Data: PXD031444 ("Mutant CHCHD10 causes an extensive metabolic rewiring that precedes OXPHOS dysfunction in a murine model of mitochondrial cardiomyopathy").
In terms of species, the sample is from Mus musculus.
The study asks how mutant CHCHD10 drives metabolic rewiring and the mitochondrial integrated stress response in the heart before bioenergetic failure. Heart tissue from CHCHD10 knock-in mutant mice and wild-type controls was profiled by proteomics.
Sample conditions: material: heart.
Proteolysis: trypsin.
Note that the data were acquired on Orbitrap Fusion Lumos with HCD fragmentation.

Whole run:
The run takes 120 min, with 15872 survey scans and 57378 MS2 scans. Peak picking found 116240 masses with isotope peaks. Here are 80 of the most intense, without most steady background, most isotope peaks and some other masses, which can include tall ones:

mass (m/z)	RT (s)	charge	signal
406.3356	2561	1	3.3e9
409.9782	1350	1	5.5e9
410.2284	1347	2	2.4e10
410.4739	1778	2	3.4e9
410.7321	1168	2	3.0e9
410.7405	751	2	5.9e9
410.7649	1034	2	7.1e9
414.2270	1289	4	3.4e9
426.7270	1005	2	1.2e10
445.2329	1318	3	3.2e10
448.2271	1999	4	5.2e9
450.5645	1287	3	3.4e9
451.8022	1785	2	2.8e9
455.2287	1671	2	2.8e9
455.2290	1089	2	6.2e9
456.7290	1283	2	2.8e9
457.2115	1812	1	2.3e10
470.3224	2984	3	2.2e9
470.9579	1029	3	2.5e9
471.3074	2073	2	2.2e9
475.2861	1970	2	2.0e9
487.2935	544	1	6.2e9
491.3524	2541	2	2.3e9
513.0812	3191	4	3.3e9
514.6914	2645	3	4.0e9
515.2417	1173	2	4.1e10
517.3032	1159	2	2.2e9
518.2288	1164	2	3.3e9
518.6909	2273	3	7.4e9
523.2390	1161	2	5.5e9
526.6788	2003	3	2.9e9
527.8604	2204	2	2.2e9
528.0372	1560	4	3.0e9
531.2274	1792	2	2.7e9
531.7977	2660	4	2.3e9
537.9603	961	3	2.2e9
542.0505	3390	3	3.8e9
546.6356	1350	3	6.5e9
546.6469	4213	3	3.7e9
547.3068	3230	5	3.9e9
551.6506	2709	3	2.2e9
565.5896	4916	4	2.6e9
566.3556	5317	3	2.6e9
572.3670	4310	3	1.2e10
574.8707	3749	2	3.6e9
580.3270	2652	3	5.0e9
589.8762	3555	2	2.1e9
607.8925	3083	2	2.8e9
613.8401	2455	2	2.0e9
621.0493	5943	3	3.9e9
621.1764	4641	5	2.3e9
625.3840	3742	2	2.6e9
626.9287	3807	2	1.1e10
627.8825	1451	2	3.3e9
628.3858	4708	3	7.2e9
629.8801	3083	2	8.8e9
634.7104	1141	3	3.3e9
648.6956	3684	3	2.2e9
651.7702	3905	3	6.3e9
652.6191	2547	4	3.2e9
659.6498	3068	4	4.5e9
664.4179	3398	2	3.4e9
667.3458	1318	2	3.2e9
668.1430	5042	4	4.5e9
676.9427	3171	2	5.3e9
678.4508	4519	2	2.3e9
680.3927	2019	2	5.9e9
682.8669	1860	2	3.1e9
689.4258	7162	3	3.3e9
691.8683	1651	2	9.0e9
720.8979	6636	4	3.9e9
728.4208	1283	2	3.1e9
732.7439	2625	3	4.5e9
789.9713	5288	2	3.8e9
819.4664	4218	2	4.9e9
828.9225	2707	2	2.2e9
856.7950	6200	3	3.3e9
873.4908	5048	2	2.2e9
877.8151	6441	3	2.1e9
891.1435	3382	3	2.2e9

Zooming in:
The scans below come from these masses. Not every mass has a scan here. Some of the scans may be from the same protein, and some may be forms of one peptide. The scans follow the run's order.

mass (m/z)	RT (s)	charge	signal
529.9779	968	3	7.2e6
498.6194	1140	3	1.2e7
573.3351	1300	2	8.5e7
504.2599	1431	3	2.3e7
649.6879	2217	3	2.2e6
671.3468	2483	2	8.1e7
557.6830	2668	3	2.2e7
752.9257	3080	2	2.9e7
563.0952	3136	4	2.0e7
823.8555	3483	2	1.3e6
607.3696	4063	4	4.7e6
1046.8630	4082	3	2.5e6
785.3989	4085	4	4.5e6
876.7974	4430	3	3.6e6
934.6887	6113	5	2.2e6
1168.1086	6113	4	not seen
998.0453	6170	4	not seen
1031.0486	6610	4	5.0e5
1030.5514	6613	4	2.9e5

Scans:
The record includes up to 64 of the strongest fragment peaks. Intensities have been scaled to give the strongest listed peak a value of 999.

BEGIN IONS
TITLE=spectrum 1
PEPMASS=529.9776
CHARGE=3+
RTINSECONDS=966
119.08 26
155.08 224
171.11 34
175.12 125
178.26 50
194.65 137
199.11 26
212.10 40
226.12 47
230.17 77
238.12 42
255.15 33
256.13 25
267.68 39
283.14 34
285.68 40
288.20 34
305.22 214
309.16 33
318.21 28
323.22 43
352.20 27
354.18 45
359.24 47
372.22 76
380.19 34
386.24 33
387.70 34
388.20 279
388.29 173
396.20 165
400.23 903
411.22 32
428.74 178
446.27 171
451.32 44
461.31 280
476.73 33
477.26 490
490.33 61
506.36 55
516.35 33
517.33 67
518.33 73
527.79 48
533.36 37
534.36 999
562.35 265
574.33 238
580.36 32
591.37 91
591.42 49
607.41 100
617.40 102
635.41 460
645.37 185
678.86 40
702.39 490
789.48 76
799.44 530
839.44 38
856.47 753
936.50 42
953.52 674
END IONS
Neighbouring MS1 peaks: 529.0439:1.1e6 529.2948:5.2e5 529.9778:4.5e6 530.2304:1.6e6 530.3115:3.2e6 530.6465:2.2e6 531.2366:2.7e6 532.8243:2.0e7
Fragment assignments:
- int PG, 155.08
- int TP-CO, 171.11
- y(1), 175.12
- int TP, 199.11
- int GPG, 212.10
- int PGA, 226.12
- int TPG-H2O, 238.12
- int TPG, 256.13
- b(2)²⁺, 267.68
- int GPGA, 283.14
- y(2), 288.20
- intact tag, 305.22
- int PGPG, 309.16
- b(3)²⁺, 318.21
- int PGAQ, 354.18
- y(3), 359.24
- int PGPGA, 380.19
- b(5)-H2O²⁺, 386.24
- y(8)²⁺, 400.23
- y(9)²⁺, 428.74
- y(4), 446.27
- y(10)²⁺, 477.26
- a(2), 506.36
- b(2)-H2O, 516.35
- b(2)-NH3, 517.33
- y(11)²⁺, 527.79
- b(2), 534.36
- y(5), 574.33
- a(3), 607.41
- b(3)-H2O, 617.40
- b(3), 635.41
- y(6), 645.37
- y(7), 702.39
- b(5), 789.48
- y(8), 799.44
- y(9)-NH3, 839.44
- y(9), 856.47
- y(10)-NH3, 936.50
- y(10), 953.52
Rank 1: TK(+304.21)TPGPGAQSALR [near certain, 99%]

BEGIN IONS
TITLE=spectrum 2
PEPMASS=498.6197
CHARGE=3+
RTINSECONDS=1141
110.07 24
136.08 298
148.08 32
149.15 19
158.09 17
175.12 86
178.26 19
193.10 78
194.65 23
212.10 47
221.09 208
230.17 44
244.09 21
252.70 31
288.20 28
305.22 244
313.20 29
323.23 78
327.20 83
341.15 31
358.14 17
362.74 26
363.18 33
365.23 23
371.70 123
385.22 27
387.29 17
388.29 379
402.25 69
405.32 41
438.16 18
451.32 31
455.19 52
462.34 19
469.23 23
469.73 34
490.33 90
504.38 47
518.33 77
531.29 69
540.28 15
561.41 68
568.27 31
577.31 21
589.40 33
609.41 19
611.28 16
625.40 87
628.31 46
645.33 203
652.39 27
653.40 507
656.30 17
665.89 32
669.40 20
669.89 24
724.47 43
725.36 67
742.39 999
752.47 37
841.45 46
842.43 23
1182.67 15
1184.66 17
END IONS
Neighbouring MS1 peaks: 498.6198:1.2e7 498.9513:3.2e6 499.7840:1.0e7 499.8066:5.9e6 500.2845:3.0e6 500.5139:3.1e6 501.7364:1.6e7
Fragment assignments:
- Imm-Y, 136.08
- y(1)-NH3, 158.09
- y(1), 175.12
- a(2), 193.10
- int PN, 212.10
- b(2), 221.09
- int NE, 244.09
- y(2), 288.20
- intact tag, 305.22
- b(3)²⁺, 327.20
- int PNE, 341.15
- int NEN, 358.14
- y(6)-NH3²⁺, 363.18
- y(6)²⁺, 371.70
- y(3)-NH3, 385.22
- y(3), 402.25
- int PNEN, 455.19
- int GK(+304.21)-CO, 462.34
- int GK(+304.21), 490.33
- y(4), 531.29
- int PNENI, 568.27
- int GK(+304.21)V, 589.40
- a(3), 625.40
- y(5)-NH3, 628.31
- y(5), 645.33
- b(3), 653.40
- y(9)²⁺, 665.89
- a(4), 724.47
- y(6)-NH3, 725.36
- y(6), 742.39
- b(4), 752.47
- y(7), 841.45
Rank 1: YGK(+304.21)VPNENIR [near certain, 99%]

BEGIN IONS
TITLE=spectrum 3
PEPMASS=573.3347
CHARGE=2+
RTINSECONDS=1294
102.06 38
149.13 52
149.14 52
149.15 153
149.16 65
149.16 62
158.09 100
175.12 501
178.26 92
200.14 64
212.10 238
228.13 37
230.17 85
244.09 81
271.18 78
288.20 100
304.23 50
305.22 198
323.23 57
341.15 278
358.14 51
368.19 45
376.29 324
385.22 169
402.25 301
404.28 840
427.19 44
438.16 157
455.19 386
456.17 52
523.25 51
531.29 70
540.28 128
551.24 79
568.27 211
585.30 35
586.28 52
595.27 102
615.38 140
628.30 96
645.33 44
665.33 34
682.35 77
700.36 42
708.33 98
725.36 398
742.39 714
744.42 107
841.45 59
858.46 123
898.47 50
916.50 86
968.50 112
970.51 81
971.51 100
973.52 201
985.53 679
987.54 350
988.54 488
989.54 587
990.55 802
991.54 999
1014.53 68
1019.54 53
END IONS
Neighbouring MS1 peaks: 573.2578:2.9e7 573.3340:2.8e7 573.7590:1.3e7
Compared with scan 2, the neutral mass is about 348.18 Da lighter. Shared peaks include scan 2's y(1), y(2), y(3), y(4), y(5) and y(6). Moved by the same mass: that scan's b(4) to 404.28 (b(1) here).
Fragment assignments:
- Imm-E, 102.06
- y(1)-NH3, 158.09
- y(1), 175.12
- y(2)-NH3, 271.18
- y(2), 288.20
- intact tag, 305.22
- int PNE, 341.15
- int NEN, 358.14
- a(1), 376.29
- y(3)-NH3, 385.22
- y(3), 402.25
- b(1), 404.28
- int PNEN, 455.19
- y(4), 531.29
- int PNENI, 568.27
- b(3), 615.38
- y(5)-NH3, 628.30
- y(5), 645.33
- y(6)-NH3, 725.36
- y(6), 742.39
- b(4), 744.42
- b(5), 858.46
Rank 1: (+304.21)-VPNENIR [near certain, 99%]

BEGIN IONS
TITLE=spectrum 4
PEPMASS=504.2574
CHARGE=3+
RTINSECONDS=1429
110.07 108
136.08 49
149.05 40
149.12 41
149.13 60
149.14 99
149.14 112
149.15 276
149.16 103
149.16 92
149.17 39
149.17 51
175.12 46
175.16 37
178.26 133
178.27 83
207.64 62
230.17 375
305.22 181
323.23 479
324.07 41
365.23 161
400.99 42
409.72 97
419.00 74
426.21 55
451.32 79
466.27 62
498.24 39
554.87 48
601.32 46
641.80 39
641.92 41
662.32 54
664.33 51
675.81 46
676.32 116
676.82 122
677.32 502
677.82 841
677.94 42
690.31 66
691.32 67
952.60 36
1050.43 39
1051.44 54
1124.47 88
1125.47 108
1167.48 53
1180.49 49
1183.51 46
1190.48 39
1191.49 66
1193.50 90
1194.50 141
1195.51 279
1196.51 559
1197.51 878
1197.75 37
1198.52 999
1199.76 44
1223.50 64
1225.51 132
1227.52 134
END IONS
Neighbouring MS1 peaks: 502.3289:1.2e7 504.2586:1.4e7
Fragment assignments: no ion series assigned
Rank 1: no peptide assigned

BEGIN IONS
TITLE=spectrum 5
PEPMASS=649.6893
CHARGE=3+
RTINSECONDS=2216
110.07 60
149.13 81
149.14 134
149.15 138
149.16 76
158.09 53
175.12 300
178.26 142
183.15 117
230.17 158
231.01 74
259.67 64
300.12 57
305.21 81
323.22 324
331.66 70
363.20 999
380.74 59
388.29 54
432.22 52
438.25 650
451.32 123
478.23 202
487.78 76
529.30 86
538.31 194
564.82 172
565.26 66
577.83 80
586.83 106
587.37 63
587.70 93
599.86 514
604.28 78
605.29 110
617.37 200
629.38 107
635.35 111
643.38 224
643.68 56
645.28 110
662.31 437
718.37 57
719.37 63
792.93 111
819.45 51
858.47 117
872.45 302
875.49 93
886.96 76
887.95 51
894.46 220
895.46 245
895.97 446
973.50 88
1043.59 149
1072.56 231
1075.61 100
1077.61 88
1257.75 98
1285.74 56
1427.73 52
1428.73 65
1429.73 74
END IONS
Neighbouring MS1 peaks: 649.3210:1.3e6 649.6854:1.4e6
Fragment assignments:
- y(1)-NH3, 158.09
- y(1), 175.12
- b(2)²⁺, 259.67
- int PSD, 300.12
- intact tag, 305.21
- y(6)²⁺, 331.66
- y(3), 363.20
- b(4)²⁺, 380.74
- b(5)²⁺, 438.25
- y(4), 478.23
- b(6)²⁺, 487.78
- b(7)-H2O²⁺, 529.30
- b(7)²⁺, 538.31
- y(5), 565.26
- b(8)-H2O²⁺, 577.83
- b(8)²⁺, 586.83
- b(9)²⁺, 643.38
- prec-H2O³⁺, 643.68
- y(6)-NH3, 645.28
- y(6), 662.31
- b(12)²⁺, 792.93
- b(5)-NH3, 858.47
- y(8), 872.45
- b(5), 875.49
- y(9), 973.50
- y(10), 1072.56
- b(7), 1075.61
- a(9), 1257.75
- b(9), 1285.74
- y(13), 1429.73
Rank 1: (+304.21)-GRIEDVTPIPSDSTR [near certain, 99%]

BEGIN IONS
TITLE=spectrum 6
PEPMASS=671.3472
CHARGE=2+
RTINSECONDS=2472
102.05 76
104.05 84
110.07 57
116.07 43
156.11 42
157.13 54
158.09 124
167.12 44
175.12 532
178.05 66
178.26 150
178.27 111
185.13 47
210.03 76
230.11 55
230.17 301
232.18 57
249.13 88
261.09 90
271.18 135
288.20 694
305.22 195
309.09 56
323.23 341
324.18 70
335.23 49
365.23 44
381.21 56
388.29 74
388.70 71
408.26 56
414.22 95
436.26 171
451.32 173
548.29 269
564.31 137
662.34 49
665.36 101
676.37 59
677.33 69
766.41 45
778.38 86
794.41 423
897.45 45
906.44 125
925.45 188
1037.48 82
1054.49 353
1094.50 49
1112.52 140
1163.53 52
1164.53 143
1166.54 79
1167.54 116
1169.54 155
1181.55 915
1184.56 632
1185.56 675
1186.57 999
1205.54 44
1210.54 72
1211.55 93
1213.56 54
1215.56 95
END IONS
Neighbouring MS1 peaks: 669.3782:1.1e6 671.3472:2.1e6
Fragment assignments:
- Imm-E, 102.05
- Imm-M, 104.05
- y(1)-NH3, 158.09
- y(1), 175.12
- y(2)-NH3, 271.18
- y(2), 288.20
- intact tag, 305.22
- a(1), 408.26
- b(1), 436.26
- y(4), 548.29
- b(2), 564.31
- prec-H2O²⁺, 662.34
- b(3), 665.36
- y(5), 677.33
- a(4), 766.41
- y(6), 778.38
- b(4), 794.41
- a(5), 897.45
- y(7), 906.44
- b(5), 925.45
- b(6), 1054.49
Rank 1: (+304.21)-MQTEMELR [near certain, 99%]

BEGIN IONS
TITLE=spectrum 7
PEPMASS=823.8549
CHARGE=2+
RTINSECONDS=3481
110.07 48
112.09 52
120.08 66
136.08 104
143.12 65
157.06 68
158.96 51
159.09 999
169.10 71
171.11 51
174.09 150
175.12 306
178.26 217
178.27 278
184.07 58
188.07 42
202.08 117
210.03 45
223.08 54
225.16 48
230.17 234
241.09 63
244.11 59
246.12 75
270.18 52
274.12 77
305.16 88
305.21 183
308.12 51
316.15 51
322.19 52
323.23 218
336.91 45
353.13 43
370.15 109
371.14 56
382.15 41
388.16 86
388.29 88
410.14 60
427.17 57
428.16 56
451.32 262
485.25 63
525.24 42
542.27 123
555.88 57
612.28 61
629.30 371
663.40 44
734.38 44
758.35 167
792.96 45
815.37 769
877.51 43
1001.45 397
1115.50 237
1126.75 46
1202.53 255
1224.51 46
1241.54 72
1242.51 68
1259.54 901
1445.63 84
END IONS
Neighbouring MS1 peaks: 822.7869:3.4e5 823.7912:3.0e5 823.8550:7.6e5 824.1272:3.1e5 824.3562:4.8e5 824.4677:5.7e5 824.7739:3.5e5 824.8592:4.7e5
Fragment assignments:
- Imm-R-NH3, 112.09
- Imm-F, 120.08
- Imm-Y, 136.08
- Imm-W, 159.09
- a(2), 174.09
- y(1), 175.12
- b(2)-H2O, 184.07
- b(2), 202.08
- int WG, 244.11
- int SW-CO, 246.12
- int SW, 274.12
- y(2)-NH3, 305.16
- int SGY, 308.12
- y(2), 322.19
- b(3)-H2O, 370.15
- b(3)-NH3, 371.14
- b(3), 388.16
- b(4)-H2O, 427.17
- b(4)-NH3, 428.16
- y(3), 485.25
- y(4)-NH3, 525.24
- y(4), 542.27
- y(5)-NH3, 612.28
- y(5), 629.30
- y(6), 758.35
- y(7), 815.37
- y(8), 1001.45
- y(9), 1115.50
- y(10), 1202.53
- y(11)-H2O, 1241.54
- y(11)-NH3, 1242.51
- y(11), 1259.54
- y(12), 1445.63
Rank 1: NSWGSNWGESGYFR [near certain, 99%]

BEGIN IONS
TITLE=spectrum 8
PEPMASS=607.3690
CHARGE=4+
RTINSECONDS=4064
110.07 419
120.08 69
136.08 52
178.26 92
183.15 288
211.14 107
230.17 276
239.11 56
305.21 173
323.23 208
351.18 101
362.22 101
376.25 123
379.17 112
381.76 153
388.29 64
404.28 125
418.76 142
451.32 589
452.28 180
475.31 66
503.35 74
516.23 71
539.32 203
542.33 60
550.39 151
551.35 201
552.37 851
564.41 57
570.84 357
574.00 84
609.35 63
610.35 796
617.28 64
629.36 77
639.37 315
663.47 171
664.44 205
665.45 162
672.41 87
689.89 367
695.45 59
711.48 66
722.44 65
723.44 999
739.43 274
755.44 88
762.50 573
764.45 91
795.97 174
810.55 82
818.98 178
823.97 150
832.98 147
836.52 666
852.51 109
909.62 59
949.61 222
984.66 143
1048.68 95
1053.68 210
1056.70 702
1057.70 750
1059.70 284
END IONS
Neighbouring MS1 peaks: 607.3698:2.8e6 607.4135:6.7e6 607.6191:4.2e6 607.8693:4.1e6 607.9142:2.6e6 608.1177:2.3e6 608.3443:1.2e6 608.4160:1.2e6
Fragment assignments:
- Imm-H, 110.07
- Imm-Y, 136.08
- int PI-CO, 183.15
- int PI, 211.14
- int TH, 239.11
- intact tag, 305.21
- b(1), 376.25
- int HGPS, 379.17
- y(4)²⁺, 381.76
- y(1), 451.32
- b(2), 539.32
- y(7)²⁺, 542.33
- y(2), 552.37
- y(8)²⁺, 570.84
- b(3), 610.35
- y(9)²⁺, 639.37
- y(3), 665.45
- b(10)²⁺, 672.41
- y(10)²⁺, 689.89
- a(4), 695.45
- b(4), 723.44
- y(11)²⁺, 739.43
- b(12)-H2O²⁺, 755.44
- y(4), 762.50
- b(12)²⁺, 764.45
- y(12)²⁺, 795.97
- b(13)-H2O²⁺, 823.97
- b(13)²⁺, 832.98
- b(5), 836.52
- y(13)²⁺, 852.51
- b(6), 949.61
- b(7), 1048.68
Rank 1: (+304.21)-AYAILLVTHGPSHPITK(+304.21) [near certain, 99%]

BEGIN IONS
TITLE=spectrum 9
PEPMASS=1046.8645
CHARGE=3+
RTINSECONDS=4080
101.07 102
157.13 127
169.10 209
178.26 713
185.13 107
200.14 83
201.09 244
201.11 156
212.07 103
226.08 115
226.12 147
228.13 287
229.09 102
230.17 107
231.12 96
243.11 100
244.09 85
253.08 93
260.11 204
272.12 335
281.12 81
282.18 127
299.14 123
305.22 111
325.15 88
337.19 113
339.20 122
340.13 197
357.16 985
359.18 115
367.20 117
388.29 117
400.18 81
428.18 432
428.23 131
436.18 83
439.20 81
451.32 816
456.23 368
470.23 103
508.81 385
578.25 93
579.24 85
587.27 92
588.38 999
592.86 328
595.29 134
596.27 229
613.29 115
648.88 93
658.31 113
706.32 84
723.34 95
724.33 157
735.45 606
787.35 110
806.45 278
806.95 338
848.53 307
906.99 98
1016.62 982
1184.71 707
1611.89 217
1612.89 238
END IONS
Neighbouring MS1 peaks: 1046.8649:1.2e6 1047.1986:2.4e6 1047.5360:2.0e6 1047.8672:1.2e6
Fragment assignments:
- Imm-Q, 101.07
- int AL-CO, 157.13
- int PA, 169.10
- int AL, 185.13
- int LN-CO, 200.14
- b(2), 201.09
- int NE-H2O, 226.08
- int QP, 226.12
- int LN, 228.13
- int NN, 229.09
- int VM, 231.12
- int NQ, 243.11
- int NE, 244.09
- int MQ, 260.11
- b(3), 272.12
- int PSN-H2O, 281.12
- int PAL, 282.18
- int PSN, 299.14
- intact tag, 305.22
- int PAPA, 337.19
- int QPM, 357.16
- int MQV, 359.18
- b(4)-H2O, 367.20
- int EPSN, 428.18
- y(1), 451.32
- int PMQV, 456.23
- int LNNQ, 470.23
- y(6)²⁺, 508.81
- int PMQVM, 587.27
- y(2), 588.38
- y(8)²⁺, 592.86
- b(6)-H2O, 595.29
- b(6)-NH3, 596.27
- b(6), 613.29
- int PMQVMA, 658.31
- b(7)-H2O, 723.34
- b(7)-NH3, 724.33
- y(3), 735.45
- y(12)²⁺, 806.45
- y(12)²⁺+i, 806.95
- y(4), 848.53
- y(6), 1016.62
- y(8), 1184.71
- y(12), 1611.89
- y(12)+i, 1612.89
Rank 1: EAALNNQPMQVMAEPSNEPAPALFHK(+304.21) [very likely, 90%]

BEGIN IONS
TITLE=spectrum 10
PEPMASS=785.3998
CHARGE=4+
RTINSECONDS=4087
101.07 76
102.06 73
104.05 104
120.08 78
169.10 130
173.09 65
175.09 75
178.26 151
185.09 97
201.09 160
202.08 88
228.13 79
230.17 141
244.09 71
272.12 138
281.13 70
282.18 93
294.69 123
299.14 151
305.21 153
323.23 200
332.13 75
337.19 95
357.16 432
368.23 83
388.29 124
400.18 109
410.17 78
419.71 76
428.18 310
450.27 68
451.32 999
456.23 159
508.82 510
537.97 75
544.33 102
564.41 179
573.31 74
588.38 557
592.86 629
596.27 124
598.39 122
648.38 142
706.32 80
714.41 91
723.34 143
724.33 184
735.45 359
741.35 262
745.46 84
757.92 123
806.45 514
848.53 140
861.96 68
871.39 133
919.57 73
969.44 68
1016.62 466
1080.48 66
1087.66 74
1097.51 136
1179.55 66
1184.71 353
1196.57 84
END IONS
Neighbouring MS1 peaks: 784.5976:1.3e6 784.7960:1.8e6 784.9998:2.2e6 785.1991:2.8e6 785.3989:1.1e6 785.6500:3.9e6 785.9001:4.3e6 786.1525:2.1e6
Same neutral mass as scan 9, in a different charge state and at about the same time. Recurring here: scan 9's y(2), y(3), y(4), y(6), y(6)²⁺, y(8), y(8)²⁺ and y(12)²⁺.
Fragment assignments:
- Imm-Q, 101.07
- a(1), 102.06
- Imm-M, 104.05
- Imm-F, 120.08
- int PA, 169.10
- a(2), 173.09
- int PS, 185.09
- b(2), 201.09
- int SN, 202.08
- int LN, 228.13
- int NE, 244.09
- b(3), 272.12
- int PSN-H2O, 281.13
- int PAL, 282.18
- y(2)²⁺, 294.69
- int PSN, 299.14
- intact tag, 305.21
- int MAE, 332.13
- int PAPA, 337.19
- int QPM, 357.16
- y(3)²⁺, 368.23
- int EPSN, 428.18
- int PAPAL, 450.27
- y(1), 451.32
- int PMQV, 456.23
- y(6)²⁺, 508.82
- y(12)³⁺, 537.97
- y(7)²⁺, 544.33
- y(2), 588.38
- y(8)²⁺, 592.86
- b(6)-NH3, 596.27
- y(9)-H2O²⁺, 648.38
- b(7)-H2O, 723.34
- b(7)-NH3, 724.33
- y(3), 735.45
- b(7), 741.35
- y(11)²⁺, 757.92
- y(12)²⁺, 806.45
- y(4), 848.53
- y(13)-H2O²⁺, 861.96
- y(5), 919.57
- b(9), 969.44
- y(6), 1016.62
- b(10)-NH3, 1080.48
- y(7), 1087.66
- b(10), 1097.51
- b(11)-NH3, 1179.55
- y(8), 1184.71
- b(11), 1196.57
Rank 1: EAALNNQPMQVMAEPSNEPAPALFHK(+304.21) [near certain, 99%]

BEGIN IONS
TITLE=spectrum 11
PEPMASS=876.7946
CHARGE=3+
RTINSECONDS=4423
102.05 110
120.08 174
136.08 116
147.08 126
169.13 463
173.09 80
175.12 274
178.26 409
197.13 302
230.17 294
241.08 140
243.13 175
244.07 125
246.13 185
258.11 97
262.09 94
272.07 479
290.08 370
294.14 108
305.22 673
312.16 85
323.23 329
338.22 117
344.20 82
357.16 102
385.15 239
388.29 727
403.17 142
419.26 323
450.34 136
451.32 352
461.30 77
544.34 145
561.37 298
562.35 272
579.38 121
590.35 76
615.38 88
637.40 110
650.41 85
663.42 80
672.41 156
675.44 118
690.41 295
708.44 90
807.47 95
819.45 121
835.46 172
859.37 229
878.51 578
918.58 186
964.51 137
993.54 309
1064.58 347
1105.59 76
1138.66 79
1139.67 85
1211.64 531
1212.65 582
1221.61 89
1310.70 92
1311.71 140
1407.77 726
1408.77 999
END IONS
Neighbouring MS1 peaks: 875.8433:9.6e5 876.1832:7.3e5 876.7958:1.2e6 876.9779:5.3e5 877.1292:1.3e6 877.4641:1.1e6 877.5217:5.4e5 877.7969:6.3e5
Fragment assignments:
- a(1), 102.05
- Imm-F, 120.08
- Imm-Y, 136.08
- y(1), 175.12
- a(2), 262.09
- b(2)-H2O, 272.07
- b(2), 290.08
- intact tag, 305.22
- int PVF, 344.20
- b(3)-H2O, 385.15
- b(3), 403.17
- y(5), 663.42
- int LEK(+304.21), 675.44
- int EK(+304.21)Q, 690.41
- int EK(+304.21)QE, 819.45
- int C(+57.02)LEK(+304.21), 835.46
- y(7), 878.51
- b(5), 964.51
- y(8), 993.54
- y(9), 1064.58
- y(10), 1211.64
- y(10)+i, 1212.65
- b(7), 1221.61
- y(11), 1310.70
- y(11)+i, 1311.71
- y(12), 1407.77
- y(12)+i, 1408.77
Rank 1: EC(+57.02)LEK(+304.21)QEPVFADTNLYVLR [near certain, 99%]

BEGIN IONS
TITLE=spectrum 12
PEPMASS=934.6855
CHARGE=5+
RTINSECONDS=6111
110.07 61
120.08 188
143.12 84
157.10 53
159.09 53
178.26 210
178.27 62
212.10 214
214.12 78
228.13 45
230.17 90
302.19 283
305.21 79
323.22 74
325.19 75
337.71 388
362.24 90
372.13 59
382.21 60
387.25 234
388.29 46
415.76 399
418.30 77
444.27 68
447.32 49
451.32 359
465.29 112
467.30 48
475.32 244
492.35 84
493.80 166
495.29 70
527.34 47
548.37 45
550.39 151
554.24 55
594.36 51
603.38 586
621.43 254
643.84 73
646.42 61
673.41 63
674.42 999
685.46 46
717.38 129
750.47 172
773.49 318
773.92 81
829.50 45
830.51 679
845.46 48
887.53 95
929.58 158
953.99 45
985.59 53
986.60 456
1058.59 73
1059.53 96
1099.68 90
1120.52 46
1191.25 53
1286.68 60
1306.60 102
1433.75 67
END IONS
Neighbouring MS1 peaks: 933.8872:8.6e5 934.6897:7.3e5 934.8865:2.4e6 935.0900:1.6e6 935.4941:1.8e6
Fragment assignments:
- Imm-H, 110.07
- Imm-F, 120.08
- int VG, 157.10
- Imm-W, 159.09
- int PN, 212.10
- int VN, 214.12
- int NL, 228.13
- intact tag, 305.21
- int PNL, 325.19
- b(1), 362.24
- int PNC(+57.02), 372.13
- int PNLG, 382.21
- y(5)²⁺, 444.27
- a(2), 447.32
- y(1), 451.32
- b(2), 475.32
- int PNLGL, 495.29
- y(2), 550.39
- int PNLGLV, 594.36
- b(3), 603.38
- y(3), 621.43
- y(9)²⁺, 643.84
- a(4), 646.42
- b(4), 674.42
- y(10)²⁺, 717.38
- y(4), 750.47
- b(5), 773.49
- y(11)²⁺, 773.92
- b(6), 830.51
- y(5), 887.53
- b(7), 929.58
- y(14)²⁺, 953.99
- b(8), 986.60
- y(7), 1058.59
- y(16)²⁺, 1059.53
- b(9), 1099.68
- y(9), 1286.68
- y(10), 1433.75
Rank 1: (+304.21)-GLQAVGVGIFPNLGLVNHDC(+57.02)WPNC(+57.02)TVIFNNGNHEAVK(+304.21) [near certain, 99%]

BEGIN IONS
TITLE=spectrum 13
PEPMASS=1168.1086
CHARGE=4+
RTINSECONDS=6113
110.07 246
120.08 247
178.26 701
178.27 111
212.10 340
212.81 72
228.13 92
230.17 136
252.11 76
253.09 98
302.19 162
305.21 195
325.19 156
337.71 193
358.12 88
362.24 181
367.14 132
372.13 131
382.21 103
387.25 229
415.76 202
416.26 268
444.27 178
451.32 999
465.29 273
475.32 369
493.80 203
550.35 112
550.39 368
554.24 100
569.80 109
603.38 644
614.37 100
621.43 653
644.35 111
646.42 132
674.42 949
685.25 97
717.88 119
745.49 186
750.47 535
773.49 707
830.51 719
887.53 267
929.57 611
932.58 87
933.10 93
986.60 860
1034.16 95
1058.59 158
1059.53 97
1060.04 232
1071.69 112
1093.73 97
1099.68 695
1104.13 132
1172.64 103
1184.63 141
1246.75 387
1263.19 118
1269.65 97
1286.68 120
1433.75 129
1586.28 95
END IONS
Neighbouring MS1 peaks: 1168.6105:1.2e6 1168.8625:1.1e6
The same neutral mass as scan 12, in a different charge state and at about the same time. The peaks in common include scan 12's y(3), y(4), y(5), y(5)²⁺, y(7), y(9), y(10) and y(16)²⁺.
Fragment assignments:
- Imm-H, 110.07
- Imm-F, 120.08
- int PN, 212.10
- int NL, 228.13
- int NH, 252.11
- int HD, 253.09
- intact tag, 305.21
- int PNL, 325.19
- b(1), 362.24
- int NHD, 367.14
- int PNC(+57.02), 372.13
- int PNLG, 382.21
- y(5)²⁺, 444.27
- y(1), 451.32
- b(2), 475.32
- y(2), 550.39
- b(3), 603.38
- y(3), 621.43
- a(4), 646.42
- b(4), 674.42
- a(5), 745.49
- y(4), 750.47
- b(5), 773.49
- b(6), 830.51
- y(5), 887.53
- b(7), 929.57
- b(8), 986.60
- y(7), 1058.59
- y(16)²⁺, 1059.53
- y(16)²⁺+i, 1060.04
- a(9), 1071.69
- b(9), 1099.68
- y(8), 1172.64
- b(10), 1246.75
- y(9)-NH3, 1269.65
- y(9), 1286.68
- y(10), 1433.75
Rank 1: (+304.21)-GLQAVGVGIFPNLGLVNHDC(+57.02)WPNC(+57.02)TVIFNNGNHEAVK(+304.21) [near certain, 99%]

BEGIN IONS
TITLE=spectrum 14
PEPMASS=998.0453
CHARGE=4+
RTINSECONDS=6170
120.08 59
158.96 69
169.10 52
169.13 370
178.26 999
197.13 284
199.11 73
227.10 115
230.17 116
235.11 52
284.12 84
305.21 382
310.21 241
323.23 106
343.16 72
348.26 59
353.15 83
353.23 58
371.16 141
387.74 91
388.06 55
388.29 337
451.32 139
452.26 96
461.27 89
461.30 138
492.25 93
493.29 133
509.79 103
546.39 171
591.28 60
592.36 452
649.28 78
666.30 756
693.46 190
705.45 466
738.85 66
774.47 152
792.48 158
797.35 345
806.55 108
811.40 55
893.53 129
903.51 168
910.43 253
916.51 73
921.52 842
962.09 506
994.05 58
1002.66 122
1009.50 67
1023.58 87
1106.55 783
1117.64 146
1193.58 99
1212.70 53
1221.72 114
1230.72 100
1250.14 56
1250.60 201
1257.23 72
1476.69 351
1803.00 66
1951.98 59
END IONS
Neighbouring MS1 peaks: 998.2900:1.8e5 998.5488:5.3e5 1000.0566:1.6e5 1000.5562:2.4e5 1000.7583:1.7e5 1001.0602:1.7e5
Fragment assignments:
- Imm-F, 120.08
- int AP, 169.10
- int PV-CO, 169.13
- int PV, 197.13
- int EP-CO, 199.11
- int EP, 227.10
- int AY, 235.11
- int PEG, 284.12
- intact tag, 305.21
- int PVL, 310.21
- int PEGS, 371.16
- b(2), 493.29
- int LK(+304.21), 546.39
- int PSTAYA, 591.28
- b(3), 592.36
- y(5)-NH3, 649.28
- y(5), 666.30
- int FLK(+304.21), 693.46
- b(4), 705.45
- y(13)²⁺, 738.85
- b(5)-H2O, 774.47
- b(5), 792.48
- y(6), 797.35
- int LFLK(+304.21), 806.55
- a(6), 893.53
- b(6)-H2O, 903.51
- y(7), 910.43
- b(6), 921.52
- b(12)²⁺, 962.09
- int PVLFLK(+304.21), 1002.66
- y(8), 1009.50
- y(9), 1106.55
- b(8), 1117.64
- y(10), 1193.58
- b(17)²⁺, 1221.72
- b(9), 1230.72
- y(20)²⁺, 1250.14
- y(11), 1250.60
- b(18)²⁺, 1257.23
- y(13), 1476.69
Rank 1: (+304.21)-STVLSEPVLFLK(+304.21)PSTAYAPEGSPVLMPAYC(+57.02)R [near certain, 99%]

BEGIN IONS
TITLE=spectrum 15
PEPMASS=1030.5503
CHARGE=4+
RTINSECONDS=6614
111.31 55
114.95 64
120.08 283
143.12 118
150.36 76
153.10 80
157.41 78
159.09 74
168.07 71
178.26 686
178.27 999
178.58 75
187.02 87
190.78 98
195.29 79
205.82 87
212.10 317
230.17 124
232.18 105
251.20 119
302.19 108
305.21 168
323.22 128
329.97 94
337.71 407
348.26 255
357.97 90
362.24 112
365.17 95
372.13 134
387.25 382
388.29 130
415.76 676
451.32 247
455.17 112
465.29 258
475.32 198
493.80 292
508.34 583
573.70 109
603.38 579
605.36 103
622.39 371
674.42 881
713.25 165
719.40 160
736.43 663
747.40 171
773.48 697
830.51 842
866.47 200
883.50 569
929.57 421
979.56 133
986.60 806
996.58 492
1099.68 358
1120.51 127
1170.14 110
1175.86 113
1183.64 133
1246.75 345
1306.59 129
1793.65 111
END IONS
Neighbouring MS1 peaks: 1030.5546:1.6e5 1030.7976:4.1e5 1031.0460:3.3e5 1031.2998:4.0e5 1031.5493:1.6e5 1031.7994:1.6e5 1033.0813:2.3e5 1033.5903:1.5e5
Fragment assignments:
- Imm-F, 120.08
- Imm-W, 159.09
- int PN, 212.10
- intact tag, 305.21
- b(1), 362.24
- int PNC(+57.02), 372.13
- y(1), 451.32
- b(2), 475.32
- y(2), 508.34
- b(3), 603.38
- y(3)-NH3, 605.36
- y(3), 622.39
- b(4), 674.42
- y(4)-NH3, 719.40
- y(4), 736.43
- b(5), 773.48
- b(6), 830.51
- y(5)-NH3, 866.47
- y(5), 883.50
- b(7), 929.57
- y(6)-NH3, 979.56
- b(8), 986.60
- y(6), 996.58
- b(9), 1099.68
- b(20)²⁺, 1183.64
- b(10), 1246.75
Rank 1: (+304.21)-GLQAVGVGIFPNLGLVNHDC(+57.02)WPNC(+57.02)TVIFNNGK(+304.21) [near certain, 99%]

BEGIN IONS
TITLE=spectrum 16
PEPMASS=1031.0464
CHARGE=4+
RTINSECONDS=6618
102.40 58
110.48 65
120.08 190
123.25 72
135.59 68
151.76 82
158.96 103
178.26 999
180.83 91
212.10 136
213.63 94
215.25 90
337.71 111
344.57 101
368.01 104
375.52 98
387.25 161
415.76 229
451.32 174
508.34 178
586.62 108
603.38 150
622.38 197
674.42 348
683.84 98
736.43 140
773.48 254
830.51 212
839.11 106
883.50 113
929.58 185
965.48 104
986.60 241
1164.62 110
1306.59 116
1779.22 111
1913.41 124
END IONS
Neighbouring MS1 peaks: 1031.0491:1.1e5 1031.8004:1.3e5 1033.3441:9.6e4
Fragment assignments:
- Imm-F, 120.08
- int PN, 212.10
- y(1), 451.32
- y(2), 508.34
- b(3), 603.38
- y(3), 622.38
- b(4), 674.42
- y(4), 736.43
- b(5), 773.48
- b(6), 830.51
- y(5), 883.50
- b(7), 929.58
- b(8), 986.60
Rank 1: (+304.21)-GLQAVGVGIFPNLGLVNHDC(+57.02)WPNC(+57.02)TVIFNNGK(+304.21) picked at isotope +2 [toss-up, 55%]; or (+304.21)-GLQAVGVGIFPNLGLVN(+0.98)HDC(+57.02)WPNC(+57.02)TVIFNNGK(+304.21) picked at isotope +1 [long shot, 10%]; or (+304.21)-GLQAVGVGIFPNLGLVNHDC(+57.02)WPN(+0.98)C(+57.02)TVIFNNGK(+304.21) picked at isotope +1 [long shot, 10%]; or (+304.21)-GLQAVGVGIFPN(+0.98)LGLVNHDC(+57.02)WPNC(+57.02)TVIFNNGK(+304.21) picked at isotope +1 [long shot, 10%]

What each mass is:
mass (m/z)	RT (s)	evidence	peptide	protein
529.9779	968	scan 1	TK(+304.21)TPGPGAQSALR	Rps14
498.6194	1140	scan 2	YGK(+304.21)VPNENIR	Smyd1
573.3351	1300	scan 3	(+304.21)-VPNENIR	Smyd1
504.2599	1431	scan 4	unknown	-
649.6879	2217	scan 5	(+304.21)-GRIEDVTPIPSDSTR	Rps14
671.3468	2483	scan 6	(+304.21)-MQTEMELR	Smyd1
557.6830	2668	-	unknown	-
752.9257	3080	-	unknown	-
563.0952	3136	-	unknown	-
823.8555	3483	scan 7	NSWGSNWGESGYFR	Ctsc
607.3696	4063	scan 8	(+304.21)-AYAILLVTHGPSHPITK(+304.21)	Smyd1
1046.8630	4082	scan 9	EAALNNQPMQVMAEPSNEPAPALFHK(+304.21)	Smyd1
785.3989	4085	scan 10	EAALNNQPMQVMAEPSNEPAPALFHK(+304.21)	Smyd1
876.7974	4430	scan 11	EC(+57.02)LEK(+304.21)QEPVFADTNLYVLR	Smyd1
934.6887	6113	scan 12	(+304.21)-GLQAVGVGIFPNLGLVNHDC(+57.02)WPNC(+57.02)TVIFNNGNHEAVK(+304.21)	Smyd1
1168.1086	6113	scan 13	(+304.21)-GLQAVGVGIFPNLGLVNHDC(+57.02)WPNC(+57.02)TVIFNNGNHEAVK(+304.21)	Smyd1
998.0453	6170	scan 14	(+304.21)-STVLSEPVLFLK(+304.21)PSTAYAPEGSPVLMPAYC(+57.02)R	Fahd1
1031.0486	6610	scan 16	(+304.21)-GLQAVGVGIFPNLGLVNHDC(+57.02)WPNC(+57.02)TVIFNNGK(+304.21) picked at isotope +2 (uncertain)	a variant or close relative of Smyd1
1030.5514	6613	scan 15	(+304.21)-GLQAVGVGIFPNLGLVNHDC(+57.02)WPNC(+57.02)TVIFNNGK(+304.21)	a variant or close relative of Smyd1

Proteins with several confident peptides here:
- Scans 1 and 5: 2 peptides of Small ribosomal subunit protein uS11 (Rps14, P62264). These scans cover residues 105-117 and 127-141 of its 151 residues.
- Scans 2, 3, 6, 8, 9, 10, 11, 12, 13, 15 and 16: 8 peptides of Histone-lysine N-methyltransferase Smyd1 (Smyd1, P97443) or of its close relatives.